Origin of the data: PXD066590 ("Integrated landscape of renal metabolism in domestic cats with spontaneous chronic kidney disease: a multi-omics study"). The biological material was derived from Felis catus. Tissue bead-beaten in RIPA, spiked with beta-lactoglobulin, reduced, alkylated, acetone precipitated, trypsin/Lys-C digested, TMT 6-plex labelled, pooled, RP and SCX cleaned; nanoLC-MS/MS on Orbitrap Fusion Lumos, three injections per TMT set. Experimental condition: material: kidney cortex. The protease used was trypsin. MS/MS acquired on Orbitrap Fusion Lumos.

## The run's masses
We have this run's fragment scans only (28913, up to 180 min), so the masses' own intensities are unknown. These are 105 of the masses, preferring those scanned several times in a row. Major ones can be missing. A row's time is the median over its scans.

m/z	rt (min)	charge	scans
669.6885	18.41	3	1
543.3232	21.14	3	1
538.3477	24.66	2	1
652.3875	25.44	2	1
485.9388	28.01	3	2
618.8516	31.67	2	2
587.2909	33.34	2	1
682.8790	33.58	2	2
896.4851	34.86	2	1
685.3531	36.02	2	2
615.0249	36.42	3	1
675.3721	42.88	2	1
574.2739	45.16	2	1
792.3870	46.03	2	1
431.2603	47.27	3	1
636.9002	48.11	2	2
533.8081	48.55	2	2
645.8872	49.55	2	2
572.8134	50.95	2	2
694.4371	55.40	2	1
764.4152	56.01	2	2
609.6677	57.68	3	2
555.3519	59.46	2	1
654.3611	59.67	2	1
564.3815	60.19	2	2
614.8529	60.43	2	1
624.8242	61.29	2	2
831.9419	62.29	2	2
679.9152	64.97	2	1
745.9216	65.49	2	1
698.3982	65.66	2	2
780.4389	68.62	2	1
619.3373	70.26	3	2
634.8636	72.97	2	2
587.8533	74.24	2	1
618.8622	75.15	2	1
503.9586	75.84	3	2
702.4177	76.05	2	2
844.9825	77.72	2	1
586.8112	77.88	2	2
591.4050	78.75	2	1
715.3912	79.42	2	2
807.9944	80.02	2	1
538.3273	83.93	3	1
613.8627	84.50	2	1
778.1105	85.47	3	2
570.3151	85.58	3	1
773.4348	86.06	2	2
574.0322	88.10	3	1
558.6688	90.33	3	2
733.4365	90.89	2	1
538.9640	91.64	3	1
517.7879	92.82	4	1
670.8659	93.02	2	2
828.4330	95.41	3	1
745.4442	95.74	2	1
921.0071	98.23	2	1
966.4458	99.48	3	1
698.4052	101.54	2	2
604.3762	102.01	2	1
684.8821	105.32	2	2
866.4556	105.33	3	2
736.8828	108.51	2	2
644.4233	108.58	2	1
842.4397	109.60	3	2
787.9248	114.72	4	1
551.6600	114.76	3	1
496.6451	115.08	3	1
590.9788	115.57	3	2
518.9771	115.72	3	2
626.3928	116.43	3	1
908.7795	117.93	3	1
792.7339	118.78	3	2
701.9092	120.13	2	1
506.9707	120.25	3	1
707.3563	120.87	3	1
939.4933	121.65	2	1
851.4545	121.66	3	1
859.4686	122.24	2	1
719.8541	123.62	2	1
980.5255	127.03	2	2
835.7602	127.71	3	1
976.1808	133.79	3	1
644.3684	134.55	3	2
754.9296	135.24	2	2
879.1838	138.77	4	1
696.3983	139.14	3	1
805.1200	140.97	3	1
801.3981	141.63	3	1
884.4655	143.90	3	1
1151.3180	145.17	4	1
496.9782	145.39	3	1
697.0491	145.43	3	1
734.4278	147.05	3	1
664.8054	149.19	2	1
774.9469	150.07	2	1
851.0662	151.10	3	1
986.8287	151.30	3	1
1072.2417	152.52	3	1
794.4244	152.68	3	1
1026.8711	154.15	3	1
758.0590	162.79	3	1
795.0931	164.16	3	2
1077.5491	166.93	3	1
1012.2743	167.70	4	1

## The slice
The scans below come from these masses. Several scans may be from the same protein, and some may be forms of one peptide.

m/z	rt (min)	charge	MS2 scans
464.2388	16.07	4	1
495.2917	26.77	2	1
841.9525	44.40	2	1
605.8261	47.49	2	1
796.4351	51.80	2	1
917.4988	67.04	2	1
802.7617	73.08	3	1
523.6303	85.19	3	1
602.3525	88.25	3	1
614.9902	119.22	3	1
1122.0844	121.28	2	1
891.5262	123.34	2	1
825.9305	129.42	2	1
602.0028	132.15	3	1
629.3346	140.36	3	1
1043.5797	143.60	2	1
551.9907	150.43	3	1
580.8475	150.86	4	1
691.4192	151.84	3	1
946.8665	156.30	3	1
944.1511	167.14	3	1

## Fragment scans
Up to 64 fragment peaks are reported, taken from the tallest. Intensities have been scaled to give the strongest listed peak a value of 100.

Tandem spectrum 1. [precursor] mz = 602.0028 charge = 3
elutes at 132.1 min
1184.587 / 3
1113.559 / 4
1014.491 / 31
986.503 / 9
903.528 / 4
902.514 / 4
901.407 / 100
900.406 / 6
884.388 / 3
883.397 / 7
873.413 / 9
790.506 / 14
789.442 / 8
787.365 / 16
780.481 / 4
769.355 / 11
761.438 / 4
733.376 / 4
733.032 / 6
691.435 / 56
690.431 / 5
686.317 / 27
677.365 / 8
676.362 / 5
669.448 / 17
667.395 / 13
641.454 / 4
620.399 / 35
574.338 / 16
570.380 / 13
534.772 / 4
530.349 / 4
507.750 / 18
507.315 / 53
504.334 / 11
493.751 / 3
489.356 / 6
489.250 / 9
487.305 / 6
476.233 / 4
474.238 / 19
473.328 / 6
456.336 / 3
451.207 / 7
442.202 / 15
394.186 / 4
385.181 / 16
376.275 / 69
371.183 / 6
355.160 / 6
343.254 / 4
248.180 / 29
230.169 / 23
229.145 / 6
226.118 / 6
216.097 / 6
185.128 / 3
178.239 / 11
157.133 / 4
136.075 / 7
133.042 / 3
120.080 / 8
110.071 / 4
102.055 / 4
Sequence: [TMT6plex]-DEPDTNLVALMK[TMT6plex]
Certainty: secure
Source protein: Activator of Hsp90 ATPase AHSA1-like N-terminal domain-containing protein (AHSA1, A0ABI7ZSU1)
Assigned peaks: 901.407 b6 | 376.275 y1 | 691.435 y4 | 507.315 y2 | 620.399 y3 | 1014.491 b7 | 686.317 b4 | 230.169 intact tag | 474.238 b2 | 787.365 b5 | 790.506 y5 | 769.355 b5-H2O | 873.413 a6 | 986.503 a7 | 883.397 b6-H2O | 216.097 internal-TN | 157.133 internal-AL-CO | 1113.559 b8 | 102.055 immonium E | 1184.587 b9 | 884.388 b6-NH3 | 185.128 internal-AL

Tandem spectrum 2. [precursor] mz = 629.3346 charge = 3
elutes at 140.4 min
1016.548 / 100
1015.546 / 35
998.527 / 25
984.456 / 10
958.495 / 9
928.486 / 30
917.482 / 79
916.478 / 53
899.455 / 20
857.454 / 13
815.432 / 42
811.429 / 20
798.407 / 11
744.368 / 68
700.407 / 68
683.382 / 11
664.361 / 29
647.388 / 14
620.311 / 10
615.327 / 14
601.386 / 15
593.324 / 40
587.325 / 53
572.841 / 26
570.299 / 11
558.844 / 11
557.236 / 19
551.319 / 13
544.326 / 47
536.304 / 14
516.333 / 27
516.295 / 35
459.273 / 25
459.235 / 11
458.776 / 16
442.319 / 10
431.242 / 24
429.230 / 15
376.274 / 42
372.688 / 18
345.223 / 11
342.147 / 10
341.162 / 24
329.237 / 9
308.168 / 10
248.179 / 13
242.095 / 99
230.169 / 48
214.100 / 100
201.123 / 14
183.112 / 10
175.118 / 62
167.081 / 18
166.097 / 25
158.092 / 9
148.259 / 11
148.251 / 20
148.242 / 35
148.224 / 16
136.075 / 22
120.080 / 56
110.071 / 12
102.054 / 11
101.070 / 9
Sequence: [TMT6plex]-DAAQQ[Deamidated]IAFFAGC[Carbamidomethyl]K[TMT6plex]
Certainty: secure
Source protein: Carboxylic ester hydrolase (CES-K1, Q766D7)
Assigned peaks: 744.368 b5 | 120.080 immonium F | 230.169 intact tag | 376.274 y1 | 593.324 y3 | 928.486 b7 | 664.361 y4 | 459.273 a3 | 811.429 y5 | 536.304 y2 | 615.327 b4 | 857.454 b6 | 958.495 y6 | 101.070 immonium Q

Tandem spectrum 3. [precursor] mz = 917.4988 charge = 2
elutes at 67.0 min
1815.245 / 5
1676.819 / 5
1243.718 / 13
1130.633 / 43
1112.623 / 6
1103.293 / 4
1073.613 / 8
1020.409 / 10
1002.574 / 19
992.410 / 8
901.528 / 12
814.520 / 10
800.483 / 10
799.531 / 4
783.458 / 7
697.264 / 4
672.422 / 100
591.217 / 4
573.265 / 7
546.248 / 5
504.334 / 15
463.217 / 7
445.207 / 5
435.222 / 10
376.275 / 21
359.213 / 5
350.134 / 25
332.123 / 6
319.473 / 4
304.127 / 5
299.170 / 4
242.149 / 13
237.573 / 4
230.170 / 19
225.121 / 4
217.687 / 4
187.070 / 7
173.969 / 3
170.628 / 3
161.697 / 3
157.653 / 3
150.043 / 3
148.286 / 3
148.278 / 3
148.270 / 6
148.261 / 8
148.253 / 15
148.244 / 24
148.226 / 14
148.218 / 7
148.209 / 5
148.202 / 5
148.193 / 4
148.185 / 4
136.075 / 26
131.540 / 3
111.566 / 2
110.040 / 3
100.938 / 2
Sequence: EGYLQIGATTQPAQK[TMT6plex]
Certainty: secure
Source protein: Carboxylic ester hydrolase (CES-K1, Q766D7)
Assigned peaks: 672.422 y4 | 1130.633 y9 | 136.075 immonium Y | 350.134 b3 | 376.275 y1 | 1002.574 y7 | 230.170 intact tag | 504.334 y2 | 1243.718 y10 | 242.149 internal-LQ | 901.528 y6 | 435.222 a4 | 800.483 y5 | 1073.613 y8 | 783.458 y5-NH3 | 463.217 b4 | 573.265 b5-H2O | 187.070 b2 | 1112.623 y9-H2O | 332.123 b3-H2O | 445.207 b4-H2O | 299.170 internal-QIG

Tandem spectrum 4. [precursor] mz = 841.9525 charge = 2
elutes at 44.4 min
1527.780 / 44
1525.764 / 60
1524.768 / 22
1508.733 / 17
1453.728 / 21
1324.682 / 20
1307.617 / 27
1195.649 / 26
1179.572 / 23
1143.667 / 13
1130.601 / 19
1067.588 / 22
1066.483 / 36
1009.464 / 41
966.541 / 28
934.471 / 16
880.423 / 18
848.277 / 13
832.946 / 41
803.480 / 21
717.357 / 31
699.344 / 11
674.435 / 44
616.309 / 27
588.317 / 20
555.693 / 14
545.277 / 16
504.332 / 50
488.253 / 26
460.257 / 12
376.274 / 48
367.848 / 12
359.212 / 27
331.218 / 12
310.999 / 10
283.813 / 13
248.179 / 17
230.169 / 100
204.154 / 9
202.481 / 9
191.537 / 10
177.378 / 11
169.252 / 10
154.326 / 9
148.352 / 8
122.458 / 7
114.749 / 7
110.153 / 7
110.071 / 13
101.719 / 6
Sequence: [TMT6plex]-EEGATYEGIQK[TMT6plex]
Certainty: secure
Source protein: 10-formyltetrahydrofolate dehydrogenase (ALDH1L1, A0ABI7XFW3)
Assigned peaks: 230.169 intact tag | 504.332 y2 | 376.274 y1 | 674.435 y4 | 1009.464 b7 | 832.946 precursor-H2O^2+ | 1066.483 b8 | 717.357 b5 | 966.541 y6 | 359.212 b1 | 1307.617 b10 | 616.309 b4 | 488.253 b2 | 1195.649 y9 | 1179.572 b9 | 1067.588 y7 | 803.480 y5 | 588.317 a4 | 1324.682 y10 | 880.423 b6 | 545.277 b3 | 460.257 a2 | 331.218 a1 | 699.344 b5-H2O

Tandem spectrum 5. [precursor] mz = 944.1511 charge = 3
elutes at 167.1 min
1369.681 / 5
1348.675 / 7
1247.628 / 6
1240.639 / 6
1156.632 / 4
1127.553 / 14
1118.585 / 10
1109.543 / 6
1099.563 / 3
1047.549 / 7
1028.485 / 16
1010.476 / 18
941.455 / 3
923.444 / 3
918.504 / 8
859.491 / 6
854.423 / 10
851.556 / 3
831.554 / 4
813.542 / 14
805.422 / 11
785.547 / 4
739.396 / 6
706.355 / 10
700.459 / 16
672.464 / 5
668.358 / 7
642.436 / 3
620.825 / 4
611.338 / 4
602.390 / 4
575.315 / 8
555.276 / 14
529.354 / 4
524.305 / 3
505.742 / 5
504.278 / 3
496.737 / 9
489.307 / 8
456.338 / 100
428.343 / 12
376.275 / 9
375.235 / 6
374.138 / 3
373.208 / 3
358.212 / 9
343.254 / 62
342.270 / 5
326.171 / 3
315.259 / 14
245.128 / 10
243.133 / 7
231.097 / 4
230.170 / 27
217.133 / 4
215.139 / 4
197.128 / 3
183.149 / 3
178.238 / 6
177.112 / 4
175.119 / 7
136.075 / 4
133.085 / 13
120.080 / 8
Sequence: [TMT6plex]-FFSGADSSVLELTEAELVMAETVR
Certainty: secure
Source protein: 10-formyltetrahydrofolate dehydrogenase (ALDH1L1, A0ABI7XFW3)
Assigned peaks: 230.170 intact tag | 1010.476 b8-H2O | 1028.485 b8 | 1127.553 b9 | 805.422 y7 | 706.355 y6 | 854.423 b6 | 1118.585 y10 | 358.212 y3-NH3 | 918.504 y8 | 575.315 y5 | 120.080 immonium F | 175.119 y1 | 1348.675 y12 | 1047.549 y9 | 668.358 b4 | 739.396 b5 | 1240.639 b10 | 1247.628 y11 | 1109.543 b9-H2O | 375.235 y3 | 1369.681 b11 | 611.338 b3 | 524.305 b2 | 941.455 b7 | 923.444 b7-H2O | 504.278 y4 | 1099.563 a9

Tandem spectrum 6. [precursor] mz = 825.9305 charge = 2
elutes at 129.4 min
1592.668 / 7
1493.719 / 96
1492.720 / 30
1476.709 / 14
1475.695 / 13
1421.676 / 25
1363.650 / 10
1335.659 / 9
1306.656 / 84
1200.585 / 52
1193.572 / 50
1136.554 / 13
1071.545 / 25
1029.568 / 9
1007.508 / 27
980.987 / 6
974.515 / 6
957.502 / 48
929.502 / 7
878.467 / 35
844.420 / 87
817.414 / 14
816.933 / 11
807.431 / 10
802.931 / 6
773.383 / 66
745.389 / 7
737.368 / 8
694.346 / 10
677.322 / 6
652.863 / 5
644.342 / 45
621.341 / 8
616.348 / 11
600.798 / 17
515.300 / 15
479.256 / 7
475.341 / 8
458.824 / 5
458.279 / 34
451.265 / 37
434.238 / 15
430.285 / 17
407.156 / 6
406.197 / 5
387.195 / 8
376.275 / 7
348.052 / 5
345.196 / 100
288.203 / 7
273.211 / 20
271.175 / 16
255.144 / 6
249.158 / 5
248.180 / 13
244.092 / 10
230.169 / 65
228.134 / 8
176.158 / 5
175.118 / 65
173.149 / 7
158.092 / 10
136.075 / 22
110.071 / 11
Sequence: [TMT6plex]-DLGEEALNEYLR
Certainty: secure
Source protein: 10-formyltetrahydrofolate dehydrogenase (ALDH1L1, A0ABI7XFW3)
Assigned peaks: 345.196 b1 | 844.420 b6 | 1306.656 y11 | 773.383 b5 | 175.118 y1 | 230.169 intact tag | 1200.585 b9 | 1193.572 y10 | 957.502 b7 | 644.342 b4 | 451.265 y3 | 878.467 y7 | 458.279 b2 | 1007.508 y8 | 1071.545 b8 | 136.075 immonium Y | 430.285 a2 | 271.175 y2-NH3 | 434.238 y3-NH3 | 515.300 b3 | 817.414 precursor-NH3^2+ | 1136.554 y9 | 616.348 a4 | 158.092 y1-NH3 | 1363.650 b10 | 694.346 y5 | 807.431 y6 | 244.092 internal-NE | 1335.659 a10 | 228.134 internal-LN | 745.389 a5 | 929.502 a7 | 288.203 y2 | 407.156 internal-NEY | 677.322 y5-NH3 | 406.197 internal-EYL

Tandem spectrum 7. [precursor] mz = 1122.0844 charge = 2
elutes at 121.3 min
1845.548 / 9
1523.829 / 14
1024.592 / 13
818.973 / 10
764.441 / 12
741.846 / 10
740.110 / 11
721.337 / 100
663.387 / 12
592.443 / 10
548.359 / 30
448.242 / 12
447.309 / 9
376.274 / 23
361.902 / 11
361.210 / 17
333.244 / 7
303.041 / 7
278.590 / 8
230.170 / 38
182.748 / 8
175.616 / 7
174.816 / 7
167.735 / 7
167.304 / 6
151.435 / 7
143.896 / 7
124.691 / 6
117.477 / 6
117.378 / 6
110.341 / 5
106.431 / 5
Sequence: [TMT6plex]-MSASDPNSSIFLTDTAK[TMT6plex]
Certainty: secure
Source protein: Tryptophan--tRNA ligase, cytoplasmic (WARS1, A0ABI7XNA1)
Assigned peaks: 721.337 b5 | 230.170 intact tag | 548.359 y3 | 376.274 y1 | 361.210 b1 | 1024.592 y7 | 663.387 y4 | 764.441 y5 | 448.242 b2 | 447.309 y2

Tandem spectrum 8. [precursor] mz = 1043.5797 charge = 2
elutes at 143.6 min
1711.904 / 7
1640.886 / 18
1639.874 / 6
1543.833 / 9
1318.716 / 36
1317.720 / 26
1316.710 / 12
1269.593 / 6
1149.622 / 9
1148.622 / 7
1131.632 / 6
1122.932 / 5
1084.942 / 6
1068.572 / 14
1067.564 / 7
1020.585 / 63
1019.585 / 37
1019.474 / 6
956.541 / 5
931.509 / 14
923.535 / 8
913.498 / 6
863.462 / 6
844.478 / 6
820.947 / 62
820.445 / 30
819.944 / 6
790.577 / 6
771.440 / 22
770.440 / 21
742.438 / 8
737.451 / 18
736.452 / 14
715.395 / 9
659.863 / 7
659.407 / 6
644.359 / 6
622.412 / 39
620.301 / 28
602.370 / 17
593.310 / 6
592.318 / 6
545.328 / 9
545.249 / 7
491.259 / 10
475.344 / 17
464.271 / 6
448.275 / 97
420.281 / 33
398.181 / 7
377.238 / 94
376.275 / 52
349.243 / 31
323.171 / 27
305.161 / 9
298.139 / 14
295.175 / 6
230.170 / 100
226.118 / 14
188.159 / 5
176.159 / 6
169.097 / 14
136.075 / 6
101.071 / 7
Sequence: [TMT6plex]-FAPPQPAEPWNFVK[TMT6plex]
Certainty: secure
Source protein: Carboxylic ester hydrolase (CES-K1, Q766D7)
Assigned peaks: 230.170 intact tag | 448.275 b2 | 377.238 b1 | 376.275 y1 | 622.412 y3 | 1019.585 y6 | 420.281 a2 | 349.243 a1 | 620.301 internal-PPQPAE | 323.171 internal-PPQ | 770.440 b5 | 475.344 y2 | 736.452 y4 | 298.139 internal-PAE | 1316.710 y9 | 491.259 internal-PPQPA | 545.328 b3 | 1149.622 y7 isotope | 742.438 a5 | 101.071 immonium Q | 1067.564 b8 | 1148.622 y7 | 398.181 internal-PWN | 545.249 internal-PWNF | 819.944 y12^2+

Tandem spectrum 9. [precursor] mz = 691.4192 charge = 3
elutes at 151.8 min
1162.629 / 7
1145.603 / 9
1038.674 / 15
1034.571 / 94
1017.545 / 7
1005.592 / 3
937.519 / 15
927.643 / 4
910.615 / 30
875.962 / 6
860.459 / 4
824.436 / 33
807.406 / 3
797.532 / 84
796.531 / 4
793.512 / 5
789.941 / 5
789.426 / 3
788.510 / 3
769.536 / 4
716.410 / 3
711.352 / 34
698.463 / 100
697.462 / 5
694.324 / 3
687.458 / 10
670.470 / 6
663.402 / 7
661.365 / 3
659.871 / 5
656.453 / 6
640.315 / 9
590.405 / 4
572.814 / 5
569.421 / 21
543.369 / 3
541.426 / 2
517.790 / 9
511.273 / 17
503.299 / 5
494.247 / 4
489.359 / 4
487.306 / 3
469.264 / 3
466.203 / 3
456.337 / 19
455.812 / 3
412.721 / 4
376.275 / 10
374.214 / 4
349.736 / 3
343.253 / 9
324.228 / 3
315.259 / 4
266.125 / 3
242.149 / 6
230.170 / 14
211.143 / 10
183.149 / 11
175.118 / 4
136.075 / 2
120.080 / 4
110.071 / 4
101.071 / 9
Sequence: [TMT6plex]-ILIEVLQPLIAEHQAR
Certainty: secure
Source protein: Tryptophan--tRNA ligase, cytoplasmic (WARS1, A0ABI7XNA1)
Assigned peaks: 698.463 b4 | 1034.571 y9 | 797.532 b5 | 711.352 y6 | 824.436 y7 | 910.615 b6 | 569.421 b3 | 456.337 b2 | 511.273 y4 | 1038.674 b7 | 937.519 y8 | 230.170 intact tag | 183.149 internal-PL-CO | 211.143 internal-PL | 343.253 b1 | 1145.603 y10-NH3 | 640.315 y5 | 517.790 y9^2+ | 101.071 immonium Q | 1162.629 y10 | 1017.545 y9-NH3 | 242.149 internal-LQ | 670.470 a4 | 572.814 y10-H2O^2+ | 769.536 a5 | 110.071 immonium H | 315.259 a1 | 374.214 y3 | 412.721 y7^2+ | 494.247 y4-NH3 | 175.118 y1 | 324.228 internal-PLI | 469.264 y8^2+ | 661.365 internal-PLIAEH | 266.125 internal-HQ | 466.203 internal-AEHQ | 694.324 y6-NH3 | 807.406 y7-NH3 | 541.426 a3

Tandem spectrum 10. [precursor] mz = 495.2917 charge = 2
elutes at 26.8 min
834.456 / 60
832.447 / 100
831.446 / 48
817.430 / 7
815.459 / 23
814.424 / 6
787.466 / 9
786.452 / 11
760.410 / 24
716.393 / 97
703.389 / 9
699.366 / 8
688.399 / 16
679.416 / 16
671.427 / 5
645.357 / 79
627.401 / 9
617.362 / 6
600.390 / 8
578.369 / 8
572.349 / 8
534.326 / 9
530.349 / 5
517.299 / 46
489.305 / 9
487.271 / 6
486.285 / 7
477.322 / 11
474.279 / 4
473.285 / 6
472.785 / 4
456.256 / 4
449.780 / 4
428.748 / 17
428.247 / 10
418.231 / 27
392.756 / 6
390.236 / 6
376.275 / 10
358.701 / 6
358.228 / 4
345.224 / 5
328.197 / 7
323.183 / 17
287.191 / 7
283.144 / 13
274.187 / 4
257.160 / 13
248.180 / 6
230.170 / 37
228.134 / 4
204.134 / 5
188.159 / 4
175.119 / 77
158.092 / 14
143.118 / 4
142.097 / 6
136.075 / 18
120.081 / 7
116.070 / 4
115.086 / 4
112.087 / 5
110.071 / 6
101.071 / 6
Sequence: [TMT6plex]-GMVQAVR
Certainty: secure
Source protein: 10-formyltetrahydrofolate dehydrogenase (ALDH1L1, A0ABI7XFW3)
Assigned peaks: 716.393 b5 | 645.357 b4 | 175.119 y1 | 517.299 b3 | 230.170 intact tag | 418.231 b2 | 815.459 b6 | 688.399 a5 | 158.092 y1-NH3 | 257.160 y2-NH3 | 703.389 y6 | 787.466 a6 | 489.305 a3 | 699.366 b5-NH3 | 572.349 y5 | 287.191 b1 | 486.285 precursor-H2O^2+ | 328.197 y3-NH3 | 617.362 a4 | 390.236 a2 | 101.071 immonium Q | 473.285 y4 | 112.087 immonium R-NH3 | 345.224 y3 | 274.187 y2 | 228.134 internal-VQ | 456.256 y4-NH3

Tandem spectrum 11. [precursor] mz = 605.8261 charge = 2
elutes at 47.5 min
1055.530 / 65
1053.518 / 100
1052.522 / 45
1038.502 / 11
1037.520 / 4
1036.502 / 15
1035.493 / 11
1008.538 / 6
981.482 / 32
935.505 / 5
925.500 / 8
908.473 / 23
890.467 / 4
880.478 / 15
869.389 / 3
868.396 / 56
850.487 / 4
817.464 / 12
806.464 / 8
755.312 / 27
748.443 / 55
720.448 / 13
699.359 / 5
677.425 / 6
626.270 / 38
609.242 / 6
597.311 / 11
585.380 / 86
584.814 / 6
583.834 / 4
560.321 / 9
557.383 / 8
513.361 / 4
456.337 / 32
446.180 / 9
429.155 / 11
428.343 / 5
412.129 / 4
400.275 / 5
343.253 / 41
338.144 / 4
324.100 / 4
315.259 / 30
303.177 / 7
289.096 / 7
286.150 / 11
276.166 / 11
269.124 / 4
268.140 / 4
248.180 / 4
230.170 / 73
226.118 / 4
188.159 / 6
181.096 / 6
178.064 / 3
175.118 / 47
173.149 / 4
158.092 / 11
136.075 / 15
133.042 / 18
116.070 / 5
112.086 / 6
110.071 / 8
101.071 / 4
Sequence: [TMT6plex]-LIEYC[Carbamidomethyl]QR
Certainty: secure
Source protein: 10-formyltetrahydrofolate dehydrogenase (ALDH1L1, A0ABI7XFW3)
Assigned peaks: 585.380 b3 | 230.170 intact tag | 868.396 y6 | 748.443 b4 | 175.118 y1 | 343.253 b1 | 626.270 y4 | 456.337 b2 | 315.259 a1 | 755.312 y5 | 908.473 b5 | 133.042 immonium C(cam) | 880.478 a5 | 136.075 immonium Y | 720.448 a4 | 158.092 y1-NH3 | 286.150 y2-NH3 | 597.311 precursor-NH3^2+ | 446.180 y3-NH3 | 557.383 a3 | 303.177 y2 | 289.096 internal-C[Carbamidomethyl]Q | 112.086 immonium R-NH3 | 609.242 y4-NH3 | 428.343 a2 | 324.100 internal-YC[Carbamidomethyl] | 101.071 immonium Q | 890.467 b5-H2O

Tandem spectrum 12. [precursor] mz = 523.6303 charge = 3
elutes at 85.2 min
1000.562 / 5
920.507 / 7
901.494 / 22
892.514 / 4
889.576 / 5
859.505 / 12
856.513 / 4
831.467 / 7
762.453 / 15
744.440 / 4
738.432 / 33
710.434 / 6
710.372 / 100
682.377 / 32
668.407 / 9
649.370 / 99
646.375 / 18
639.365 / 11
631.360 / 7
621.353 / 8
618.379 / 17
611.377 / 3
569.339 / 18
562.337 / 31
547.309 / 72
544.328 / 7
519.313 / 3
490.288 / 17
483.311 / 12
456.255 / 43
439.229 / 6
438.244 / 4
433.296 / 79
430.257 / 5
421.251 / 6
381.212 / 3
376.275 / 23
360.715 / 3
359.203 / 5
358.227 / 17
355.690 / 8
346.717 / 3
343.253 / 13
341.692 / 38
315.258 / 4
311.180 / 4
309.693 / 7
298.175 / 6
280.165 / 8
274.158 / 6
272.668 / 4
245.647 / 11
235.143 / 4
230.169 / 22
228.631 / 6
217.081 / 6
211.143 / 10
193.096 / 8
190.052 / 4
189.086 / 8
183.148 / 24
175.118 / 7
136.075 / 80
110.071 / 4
Sequence: [TMT6plex]-LM[Oxidation]GYPLSEGK[TMT6plex]
Certainty: secure
Source protein: Carboxylic ester hydrolase (CES-K1, Q766D7)
Assigned peaks: 710.372 b4 | 649.370 y4 | 136.075 immonium Y | 433.296 y2 | 547.309 b3 | 682.377 a4 | 562.337 y3 | 183.148 internal-PL-CO | 376.275 y1 | 230.169 intact tag | 646.375 b4-CH4SO | 490.288 b2 | 762.453 y5 | 343.253 b1 | 859.505 y6 | 483.311 b3-CH4SO | 211.143 internal-PL | 280.165 internal-PLS-H2O | 189.086 internal-SE-CO | 920.507 b6 | 544.328 y3-H2O | 631.360 y4-H2O | 298.175 internal-PLS | 217.081 internal-SE | 421.251 y6-H2O^2+ | 430.257 y6^2+ | 744.440 y5-H2O | 315.258 a1 | 892.514 a6 | 272.668 y3-H2O^2+ | 856.513 b6-CH4SO | 519.313 a3

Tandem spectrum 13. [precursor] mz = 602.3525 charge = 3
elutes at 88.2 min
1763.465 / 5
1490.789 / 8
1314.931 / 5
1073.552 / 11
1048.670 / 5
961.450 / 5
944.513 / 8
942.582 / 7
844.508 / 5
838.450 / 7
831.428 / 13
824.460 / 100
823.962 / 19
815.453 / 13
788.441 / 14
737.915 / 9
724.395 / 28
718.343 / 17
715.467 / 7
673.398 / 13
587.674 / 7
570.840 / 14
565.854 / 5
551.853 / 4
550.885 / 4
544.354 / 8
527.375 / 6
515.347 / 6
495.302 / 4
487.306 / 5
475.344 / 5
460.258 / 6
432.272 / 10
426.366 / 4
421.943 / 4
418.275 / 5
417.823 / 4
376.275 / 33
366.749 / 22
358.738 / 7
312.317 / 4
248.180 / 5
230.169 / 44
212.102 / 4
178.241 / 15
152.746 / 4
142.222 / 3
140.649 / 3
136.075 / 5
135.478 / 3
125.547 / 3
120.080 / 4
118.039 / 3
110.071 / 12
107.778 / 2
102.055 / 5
Sequence: [TMT6plex]-TEEELLEISRK[TMT6plex]
Certainty: secure
Source protein: Carboxylic ester hydrolase (CES-K1, Q766D7)
Assigned peaks: 230.169 intact tag | 376.275 y1 | 366.749 y4^2+ | 718.343 b4 | 831.428 b5 | 673.398 y9^2+ | 1073.552 b7 | 737.915 y10^2+ | 544.354 y7^2+ | 944.513 b6 | 715.467 y4-NH3 | 515.347 y2-NH3 | 460.258 b2 | 844.508 y5-NH3 | 102.055 immonium E

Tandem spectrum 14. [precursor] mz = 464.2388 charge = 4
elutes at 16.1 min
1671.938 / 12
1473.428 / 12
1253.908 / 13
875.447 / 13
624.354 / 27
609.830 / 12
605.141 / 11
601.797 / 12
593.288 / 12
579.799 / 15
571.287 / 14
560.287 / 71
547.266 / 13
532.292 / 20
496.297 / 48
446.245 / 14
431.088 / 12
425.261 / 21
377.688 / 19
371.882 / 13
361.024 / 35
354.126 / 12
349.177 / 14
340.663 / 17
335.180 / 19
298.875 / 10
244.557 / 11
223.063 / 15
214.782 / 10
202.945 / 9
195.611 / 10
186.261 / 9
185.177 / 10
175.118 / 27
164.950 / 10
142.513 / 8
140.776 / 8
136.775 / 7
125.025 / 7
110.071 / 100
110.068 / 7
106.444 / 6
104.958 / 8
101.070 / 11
Sequence: [TMT6plex]-DTNHGPQNHQAHLR
Certainty: secure
Source protein: 10-formyltetrahydrofolate dehydrogenase (ALDH1L1, A0ABI7XFW3)
Assigned peaks: 110.071 immonium H | 560.287 b3 | 496.297 y4 | 175.118 y1 | 624.354 y5 | 425.261 y3 | 532.292 a3 | 377.688 b5^2+ | 335.180 y8^3+ | 340.663 b4-NH3^2+ | 349.177 b4^2+ | 446.245 b2 | 875.447 y7 | 547.266 b8^2+ | 101.070 immonium Q

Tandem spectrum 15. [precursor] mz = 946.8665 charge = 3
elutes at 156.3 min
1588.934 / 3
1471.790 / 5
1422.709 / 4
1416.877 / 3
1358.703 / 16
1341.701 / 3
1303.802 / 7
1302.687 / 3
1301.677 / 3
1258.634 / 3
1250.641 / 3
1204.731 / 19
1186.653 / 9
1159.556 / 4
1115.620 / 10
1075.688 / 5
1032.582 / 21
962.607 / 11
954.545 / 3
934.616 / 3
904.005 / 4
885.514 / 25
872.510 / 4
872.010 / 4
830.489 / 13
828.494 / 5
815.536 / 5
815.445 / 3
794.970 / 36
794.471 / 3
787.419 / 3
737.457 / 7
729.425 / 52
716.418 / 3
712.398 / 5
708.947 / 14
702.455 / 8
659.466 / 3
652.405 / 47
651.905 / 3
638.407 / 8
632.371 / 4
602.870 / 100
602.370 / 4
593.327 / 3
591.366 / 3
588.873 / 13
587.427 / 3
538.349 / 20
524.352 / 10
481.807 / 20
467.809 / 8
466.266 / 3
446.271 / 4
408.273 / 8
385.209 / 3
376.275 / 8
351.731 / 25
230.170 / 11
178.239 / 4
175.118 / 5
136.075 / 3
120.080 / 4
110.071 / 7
Sequence: [TMT6plex]-K[TMT6plex]DLFLEVLGDAM[Oxidation]FGVPSVTVAR
Certainty: secure
Source protein: Carboxylic ester hydrolase (CES-K1, Q766D7)
Assigned peaks: 602.870 b6^2+ | 729.425 y7 | 652.405 b7^2+ | 794.970 b10^2+ | 351.731 b2^2+ | 885.514 y9 | 1032.582 y10 | 538.349 b5^2+ | 481.807 b4^2+ | 1204.731 b6 | 1358.703 y14-CH4SO | 708.947 b8^2+ | 830.489 b11^2+ | 230.170 intact tag | 962.607 b4 | 1115.620 y11-CH4SO | 1186.653 y12-CH4SO | 702.455 b2 | 408.273 b3^2+ | 1303.802 b7 | 737.457 b9^2+ | 1471.790 y15-CH4SO | 1075.688 b5 | 828.494 y8 | 175.118 y1 | 712.398 y7-NH3 | 815.536 b3 | 904.005 b12^2+ | 1422.709 y14 | 632.371 y6 | 446.271 y4 | 120.080 immonium F | 1588.934 b10 | 1302.687 y13-CH4SO isotope | 1416.877 b8 | 934.616 a4 | 385.209 internal-VLGD | 587.427 b1 | 1301.677 y13-CH4SO

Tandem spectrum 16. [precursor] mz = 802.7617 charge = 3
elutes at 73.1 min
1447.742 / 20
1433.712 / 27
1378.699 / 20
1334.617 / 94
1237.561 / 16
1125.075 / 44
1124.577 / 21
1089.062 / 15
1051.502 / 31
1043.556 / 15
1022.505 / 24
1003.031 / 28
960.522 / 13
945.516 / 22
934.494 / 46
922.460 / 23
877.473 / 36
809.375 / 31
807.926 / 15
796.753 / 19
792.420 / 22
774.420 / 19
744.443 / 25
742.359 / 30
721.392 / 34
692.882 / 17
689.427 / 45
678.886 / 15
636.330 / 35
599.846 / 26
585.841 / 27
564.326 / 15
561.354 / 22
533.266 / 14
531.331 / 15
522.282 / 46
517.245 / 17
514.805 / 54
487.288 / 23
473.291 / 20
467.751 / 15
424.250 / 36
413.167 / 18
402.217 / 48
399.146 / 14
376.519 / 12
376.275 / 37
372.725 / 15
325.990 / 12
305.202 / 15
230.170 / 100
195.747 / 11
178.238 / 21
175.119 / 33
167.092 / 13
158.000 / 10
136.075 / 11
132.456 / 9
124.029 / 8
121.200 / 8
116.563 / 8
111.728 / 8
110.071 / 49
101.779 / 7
Sequence: [TMT6plex]-GN[Deamidated]DK[TMT6plex]VPGAWTEAC[Carbamidomethyl]GQK[TMT6plex]
Certainty: secure
Source protein: 10-formyltetrahydrofolate dehydrogenase (ALDH1L1, A0ABI7XFW3)
Assigned peaks: 230.170 intact tag | 402.217 b2 | 376.275 y1 | 721.392 y4 | 1003.031 y14^2+ | 1433.712 y11 | 599.846 b8^2+ | 1022.505 y7 | 487.288 b5^2+ | 792.420 y5 | 561.354 y3 | 945.516 y13^2+ | 796.753 precursor-H2O^3+ | 692.882 b9^2+ | 517.245 b3 | 807.926 b11^2+ | 564.326 b7^2+

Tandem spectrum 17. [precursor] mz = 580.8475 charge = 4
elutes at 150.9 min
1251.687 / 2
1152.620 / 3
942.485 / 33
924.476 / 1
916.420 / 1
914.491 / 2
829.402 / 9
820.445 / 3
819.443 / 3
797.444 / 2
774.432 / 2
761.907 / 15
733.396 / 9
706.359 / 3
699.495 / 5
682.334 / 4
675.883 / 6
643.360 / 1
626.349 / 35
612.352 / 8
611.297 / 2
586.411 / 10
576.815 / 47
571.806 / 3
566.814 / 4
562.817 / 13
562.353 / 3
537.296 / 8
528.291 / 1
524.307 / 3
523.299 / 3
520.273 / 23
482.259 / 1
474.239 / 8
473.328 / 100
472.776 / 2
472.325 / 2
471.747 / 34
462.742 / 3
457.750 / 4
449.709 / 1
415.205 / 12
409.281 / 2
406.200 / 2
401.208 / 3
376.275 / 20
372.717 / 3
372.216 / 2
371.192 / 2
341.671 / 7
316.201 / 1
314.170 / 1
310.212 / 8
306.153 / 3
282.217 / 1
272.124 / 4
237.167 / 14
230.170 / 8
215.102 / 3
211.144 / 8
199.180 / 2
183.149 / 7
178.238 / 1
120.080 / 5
Sequence: [TMT6plex]-EN[Deamidated]HAFLPIVVDGVLLPK[TMT6plex]
Certainty: secure
Source protein: Carboxylic ester hydrolase (CES-K1, Q766D7)
Assigned peaks: 473.328 y2 | 576.815 b8^2+ | 626.349 b9^2+ | 471.747 b6^2+ | 942.485 b6 | 520.273 b7^2+ | 376.275 y1 | 761.907 b12^2+ | 237.167 y2^2+ | 415.205 b5^2+ | 586.411 y3 | 829.402 b5 | 733.396 b11^2+ | 310.212 internal-PIV | 474.239 b2 | 230.170 intact tag | 211.144 internal-LP | 183.149 internal-LP-CO | 341.671 b4^2+ | 675.883 b10^2+ | 699.495 y4 | 120.080 immonium F | 682.334 b4 | 272.124 internal-VDG | 306.153 b3^2+ | 524.307 internal-PIVVD | 1152.620 b8 | 462.742 b6-H2O^2+ | 215.102 internal-VD | 1251.687 b9 | 611.297 b3 | 914.491 a6 | 406.200 b5-H2O^2+ | 409.281 internal-PIVV | 371.192 internal-VVDG | 314.170 internal-VVD | 924.476 b6-H2O

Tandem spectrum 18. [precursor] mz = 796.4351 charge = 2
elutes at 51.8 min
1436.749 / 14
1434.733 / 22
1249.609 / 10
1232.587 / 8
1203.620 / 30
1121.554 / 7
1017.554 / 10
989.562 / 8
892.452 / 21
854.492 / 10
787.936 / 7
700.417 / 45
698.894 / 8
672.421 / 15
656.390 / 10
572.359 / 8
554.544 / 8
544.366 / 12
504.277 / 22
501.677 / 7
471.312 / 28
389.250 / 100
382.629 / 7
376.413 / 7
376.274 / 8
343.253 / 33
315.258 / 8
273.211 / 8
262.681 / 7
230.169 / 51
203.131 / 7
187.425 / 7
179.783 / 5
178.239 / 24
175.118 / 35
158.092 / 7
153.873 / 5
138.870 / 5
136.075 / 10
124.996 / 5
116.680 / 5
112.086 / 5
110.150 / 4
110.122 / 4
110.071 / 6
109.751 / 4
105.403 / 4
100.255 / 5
Sequence: unknown

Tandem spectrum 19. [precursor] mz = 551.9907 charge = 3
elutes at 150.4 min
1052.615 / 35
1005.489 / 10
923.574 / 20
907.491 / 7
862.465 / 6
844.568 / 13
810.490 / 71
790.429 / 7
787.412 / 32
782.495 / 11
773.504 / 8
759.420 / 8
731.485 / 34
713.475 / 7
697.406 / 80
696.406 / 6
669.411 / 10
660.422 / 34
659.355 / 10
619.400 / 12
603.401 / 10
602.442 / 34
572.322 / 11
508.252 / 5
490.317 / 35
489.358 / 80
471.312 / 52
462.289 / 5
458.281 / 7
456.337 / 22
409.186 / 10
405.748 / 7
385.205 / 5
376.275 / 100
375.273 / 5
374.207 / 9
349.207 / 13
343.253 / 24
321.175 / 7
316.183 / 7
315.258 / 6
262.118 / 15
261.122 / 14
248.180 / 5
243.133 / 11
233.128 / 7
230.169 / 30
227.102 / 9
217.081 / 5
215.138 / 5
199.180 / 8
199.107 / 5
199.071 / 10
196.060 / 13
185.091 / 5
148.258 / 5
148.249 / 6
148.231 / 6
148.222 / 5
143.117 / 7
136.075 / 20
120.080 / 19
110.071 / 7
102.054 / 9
Sequence: FNFVPYIIGINK[TMT6plex]
Certainty: secure
Source protein: Carboxylic ester hydrolase (CES-K1, Q766D7)
Assigned peaks: 376.275 y1 | 490.317 y2 | 660.422 y4 | 230.169 intact tag | 136.075 immonium Y | 120.080 immonium F | 262.118 b2 | 603.401 y3 | 409.186 b3 | 374.207 internal-PYI | 773.504 y5 | 508.252 b4

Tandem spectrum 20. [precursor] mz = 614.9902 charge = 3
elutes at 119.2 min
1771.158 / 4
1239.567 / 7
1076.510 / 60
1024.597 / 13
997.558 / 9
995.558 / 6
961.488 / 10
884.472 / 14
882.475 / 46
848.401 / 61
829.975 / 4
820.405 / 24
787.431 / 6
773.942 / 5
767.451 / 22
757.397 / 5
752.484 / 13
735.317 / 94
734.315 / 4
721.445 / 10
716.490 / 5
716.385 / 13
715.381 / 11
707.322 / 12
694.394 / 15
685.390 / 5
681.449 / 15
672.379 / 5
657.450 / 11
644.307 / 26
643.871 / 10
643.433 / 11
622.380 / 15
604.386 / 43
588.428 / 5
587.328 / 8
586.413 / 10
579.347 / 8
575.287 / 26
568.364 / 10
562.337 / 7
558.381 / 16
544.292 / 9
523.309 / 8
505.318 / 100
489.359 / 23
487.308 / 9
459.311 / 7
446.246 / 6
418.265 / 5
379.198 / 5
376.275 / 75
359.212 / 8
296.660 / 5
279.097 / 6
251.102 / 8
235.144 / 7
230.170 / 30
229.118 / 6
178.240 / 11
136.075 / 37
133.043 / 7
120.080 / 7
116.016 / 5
Sequence: [TMT6plex]-ESEC[Carbamidomethyl]IIDYVEK[TMT6plex]
Certainty: secure
Source protein: 10-formyltetrahydrofolate dehydrogenase (ALDH1L1, A0ABI7XFW3)
Assigned peaks: 505.318 y2 | 735.317 b4 | 376.275 y1 | 848.401 b5 | 1076.510 b7 | 882.475 y5 | 604.386 y3 | 136.075 immonium Y | 230.170 intact tag | 575.287 b3 | 820.405 a5 | 767.451 y4 | 707.322 a4 | 961.488 b6 | 487.308 y2-H2O | 251.102 internal-DY-CO | 359.212 b1 | 133.043 immonium C(cam) | 1239.567 b8 | 279.097 internal-DY | 229.118 internal-ID | 995.558 y6 | 446.246 b2
Probably co-isolated: [TMT6plex]-LGPALATGNVVVM[Oxidation]K[TMT6plex], 3+, precursor 615.37. Ions: 523.309 y2 | 568.364 b4 | 622.380 y3 | 681.449 b5 | 721.445 y4 | 752.484 b6 | 1024.597 b9

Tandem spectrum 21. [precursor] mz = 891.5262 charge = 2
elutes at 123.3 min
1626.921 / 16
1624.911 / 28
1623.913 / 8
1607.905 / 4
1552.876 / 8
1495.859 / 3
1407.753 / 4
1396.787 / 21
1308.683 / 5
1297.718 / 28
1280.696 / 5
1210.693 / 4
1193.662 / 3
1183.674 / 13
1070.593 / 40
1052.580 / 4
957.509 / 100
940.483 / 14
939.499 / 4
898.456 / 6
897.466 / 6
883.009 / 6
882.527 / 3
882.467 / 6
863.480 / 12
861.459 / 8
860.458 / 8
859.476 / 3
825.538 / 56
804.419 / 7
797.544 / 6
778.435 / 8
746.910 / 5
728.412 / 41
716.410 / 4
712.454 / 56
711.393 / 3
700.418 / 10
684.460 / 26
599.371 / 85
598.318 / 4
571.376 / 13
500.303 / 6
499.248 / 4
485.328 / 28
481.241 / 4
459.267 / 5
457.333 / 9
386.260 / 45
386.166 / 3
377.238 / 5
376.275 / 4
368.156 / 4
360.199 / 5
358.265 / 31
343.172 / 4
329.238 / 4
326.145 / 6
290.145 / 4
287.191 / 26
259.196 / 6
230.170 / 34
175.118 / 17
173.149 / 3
Sequence: [TMT6plex]-GVVNILPGSGSLVGQR
Certainty: secure
Source protein: 10-formyltetrahydrofolate dehydrogenase (ALDH1L1, A0ABI7XFW3)
Assigned peaks: 957.509 y10 | 599.371 b4 | 825.538 b6 | 712.454 b5 | 386.260 b2 | 1070.593 y11 | 230.170 intact tag | 358.265 a2 | 485.328 b3 | 1297.718 y13 | 287.191 b1 | 684.460 a5 | 1396.787 y14 | 175.118 y1 | 940.483 y10-NH3 | 1183.674 y12 | 571.376 a4 | 457.333 a3 | 860.458 y9 | 797.544 a6 | 883.009 precursor-NH3^2+ | 259.196 a1 | 360.199 y3 | 1280.696 y13-NH3 | 459.267 y4 | 499.248 internal-PGSGSL | 1210.693 b11 | 939.499 y10-H2O | 716.410 y7 | 1052.580 y11-H2O | 343.172 y3-NH3 | 1193.662 b11-NH3 | 1495.859 y15 | 386.166 internal-PGSGS | 882.527 precursor-H2O^2+

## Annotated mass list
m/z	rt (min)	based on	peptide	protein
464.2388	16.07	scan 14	[TMT6plex]-DTNHGPQNHQAHLR	ALDH1L1
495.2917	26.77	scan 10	[TMT6plex]-GMVQAVR	ALDH1L1
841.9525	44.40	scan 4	[TMT6plex]-EEGATYEGIQK[TMT6plex]	ALDH1L1
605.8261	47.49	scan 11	[TMT6plex]-LIEYC[Carbamidomethyl]QR	ALDH1L1
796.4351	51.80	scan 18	unknown	-
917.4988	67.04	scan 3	EGYLQIGATTQPAQK[TMT6plex]	CES-K1
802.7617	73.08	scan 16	[TMT6plex]-GN[Deamidated]DK[TMT6plex]VPGAWTEAC[Carbamidomethyl]GQK[TMT6plex]	ALDH1L1
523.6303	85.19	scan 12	[TMT6plex]-LM[Oxidation]GYPLSEGK[TMT6plex]	CES-K1
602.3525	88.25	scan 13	[TMT6plex]-TEEELLEISRK[TMT6plex]	CES-K1
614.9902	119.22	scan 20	[TMT6plex]-ESEC[Carbamidomethyl]IIDYVEK[TMT6plex]	ALDH1L1
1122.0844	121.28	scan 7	[TMT6plex]-MSASDPNSSIFLTDTAK[TMT6plex]	WARS1
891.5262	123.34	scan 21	[TMT6plex]-GVVNILPGSGSLVGQR	ALDH1L1
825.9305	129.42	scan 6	[TMT6plex]-DLGEEALNEYLR	ALDH1L1
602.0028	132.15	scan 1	[TMT6plex]-DEPDTNLVALMK[TMT6plex]	AHSA1
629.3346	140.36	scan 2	[TMT6plex]-DAAQQ[Deamidated]IAFFAGC[Carbamidomethyl]K[TMT6plex]	CES-K1
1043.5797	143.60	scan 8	[TMT6plex]-FAPPQPAEPWNFVK[TMT6plex]	CES-K1
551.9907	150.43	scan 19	FNFVPYIIGINK[TMT6plex]	CES-K1
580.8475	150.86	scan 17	[TMT6plex]-EN[Deamidated]HAFLPIVVDGVLLPK[TMT6plex]	CES-K1
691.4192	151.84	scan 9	[TMT6plex]-ILIEVLQPLIAEHQAR	WARS1
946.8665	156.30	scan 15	[TMT6plex]-K[TMT6plex]DLFLEVLGDAM[Oxidation]FGVPSVTVAR	CES-K1
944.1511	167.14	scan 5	[TMT6plex]-FFSGADSSVLELTEAELVMAETVR	ALDH1L1

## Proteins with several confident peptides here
- Scans 2, 3, 8, 12, 13, 15, 17 and 19: 8 peptides of Carboxylic ester hydrolase (CES-K1, Q766D7). These scans cover residues 66-79, 263-275, 290-300, 314-330, 341-352, 362-371, 413-434 and 523-537 of its 566 residues.
- Scans 4, 5, 6, 10, 11, 14, 16, 20 and 21: 9 peptides of 10-formyltetrahydrofolate dehydrogenase (ALDH1L1, A0ABI7XFW3). These scans cover residues 175-181, 195-205, 226-241, 305-328, 401-411, 621-636, 743-756, 758-764 and 883-894 of its 902 residues.
- Scans 7 and 9: 2 peptides of Tryptophan--tRNA ligase, cytoplasmic (WARS1, A0ABI7XNA1). These scans cover residues 355-371 and 438-453 of its 476 residues.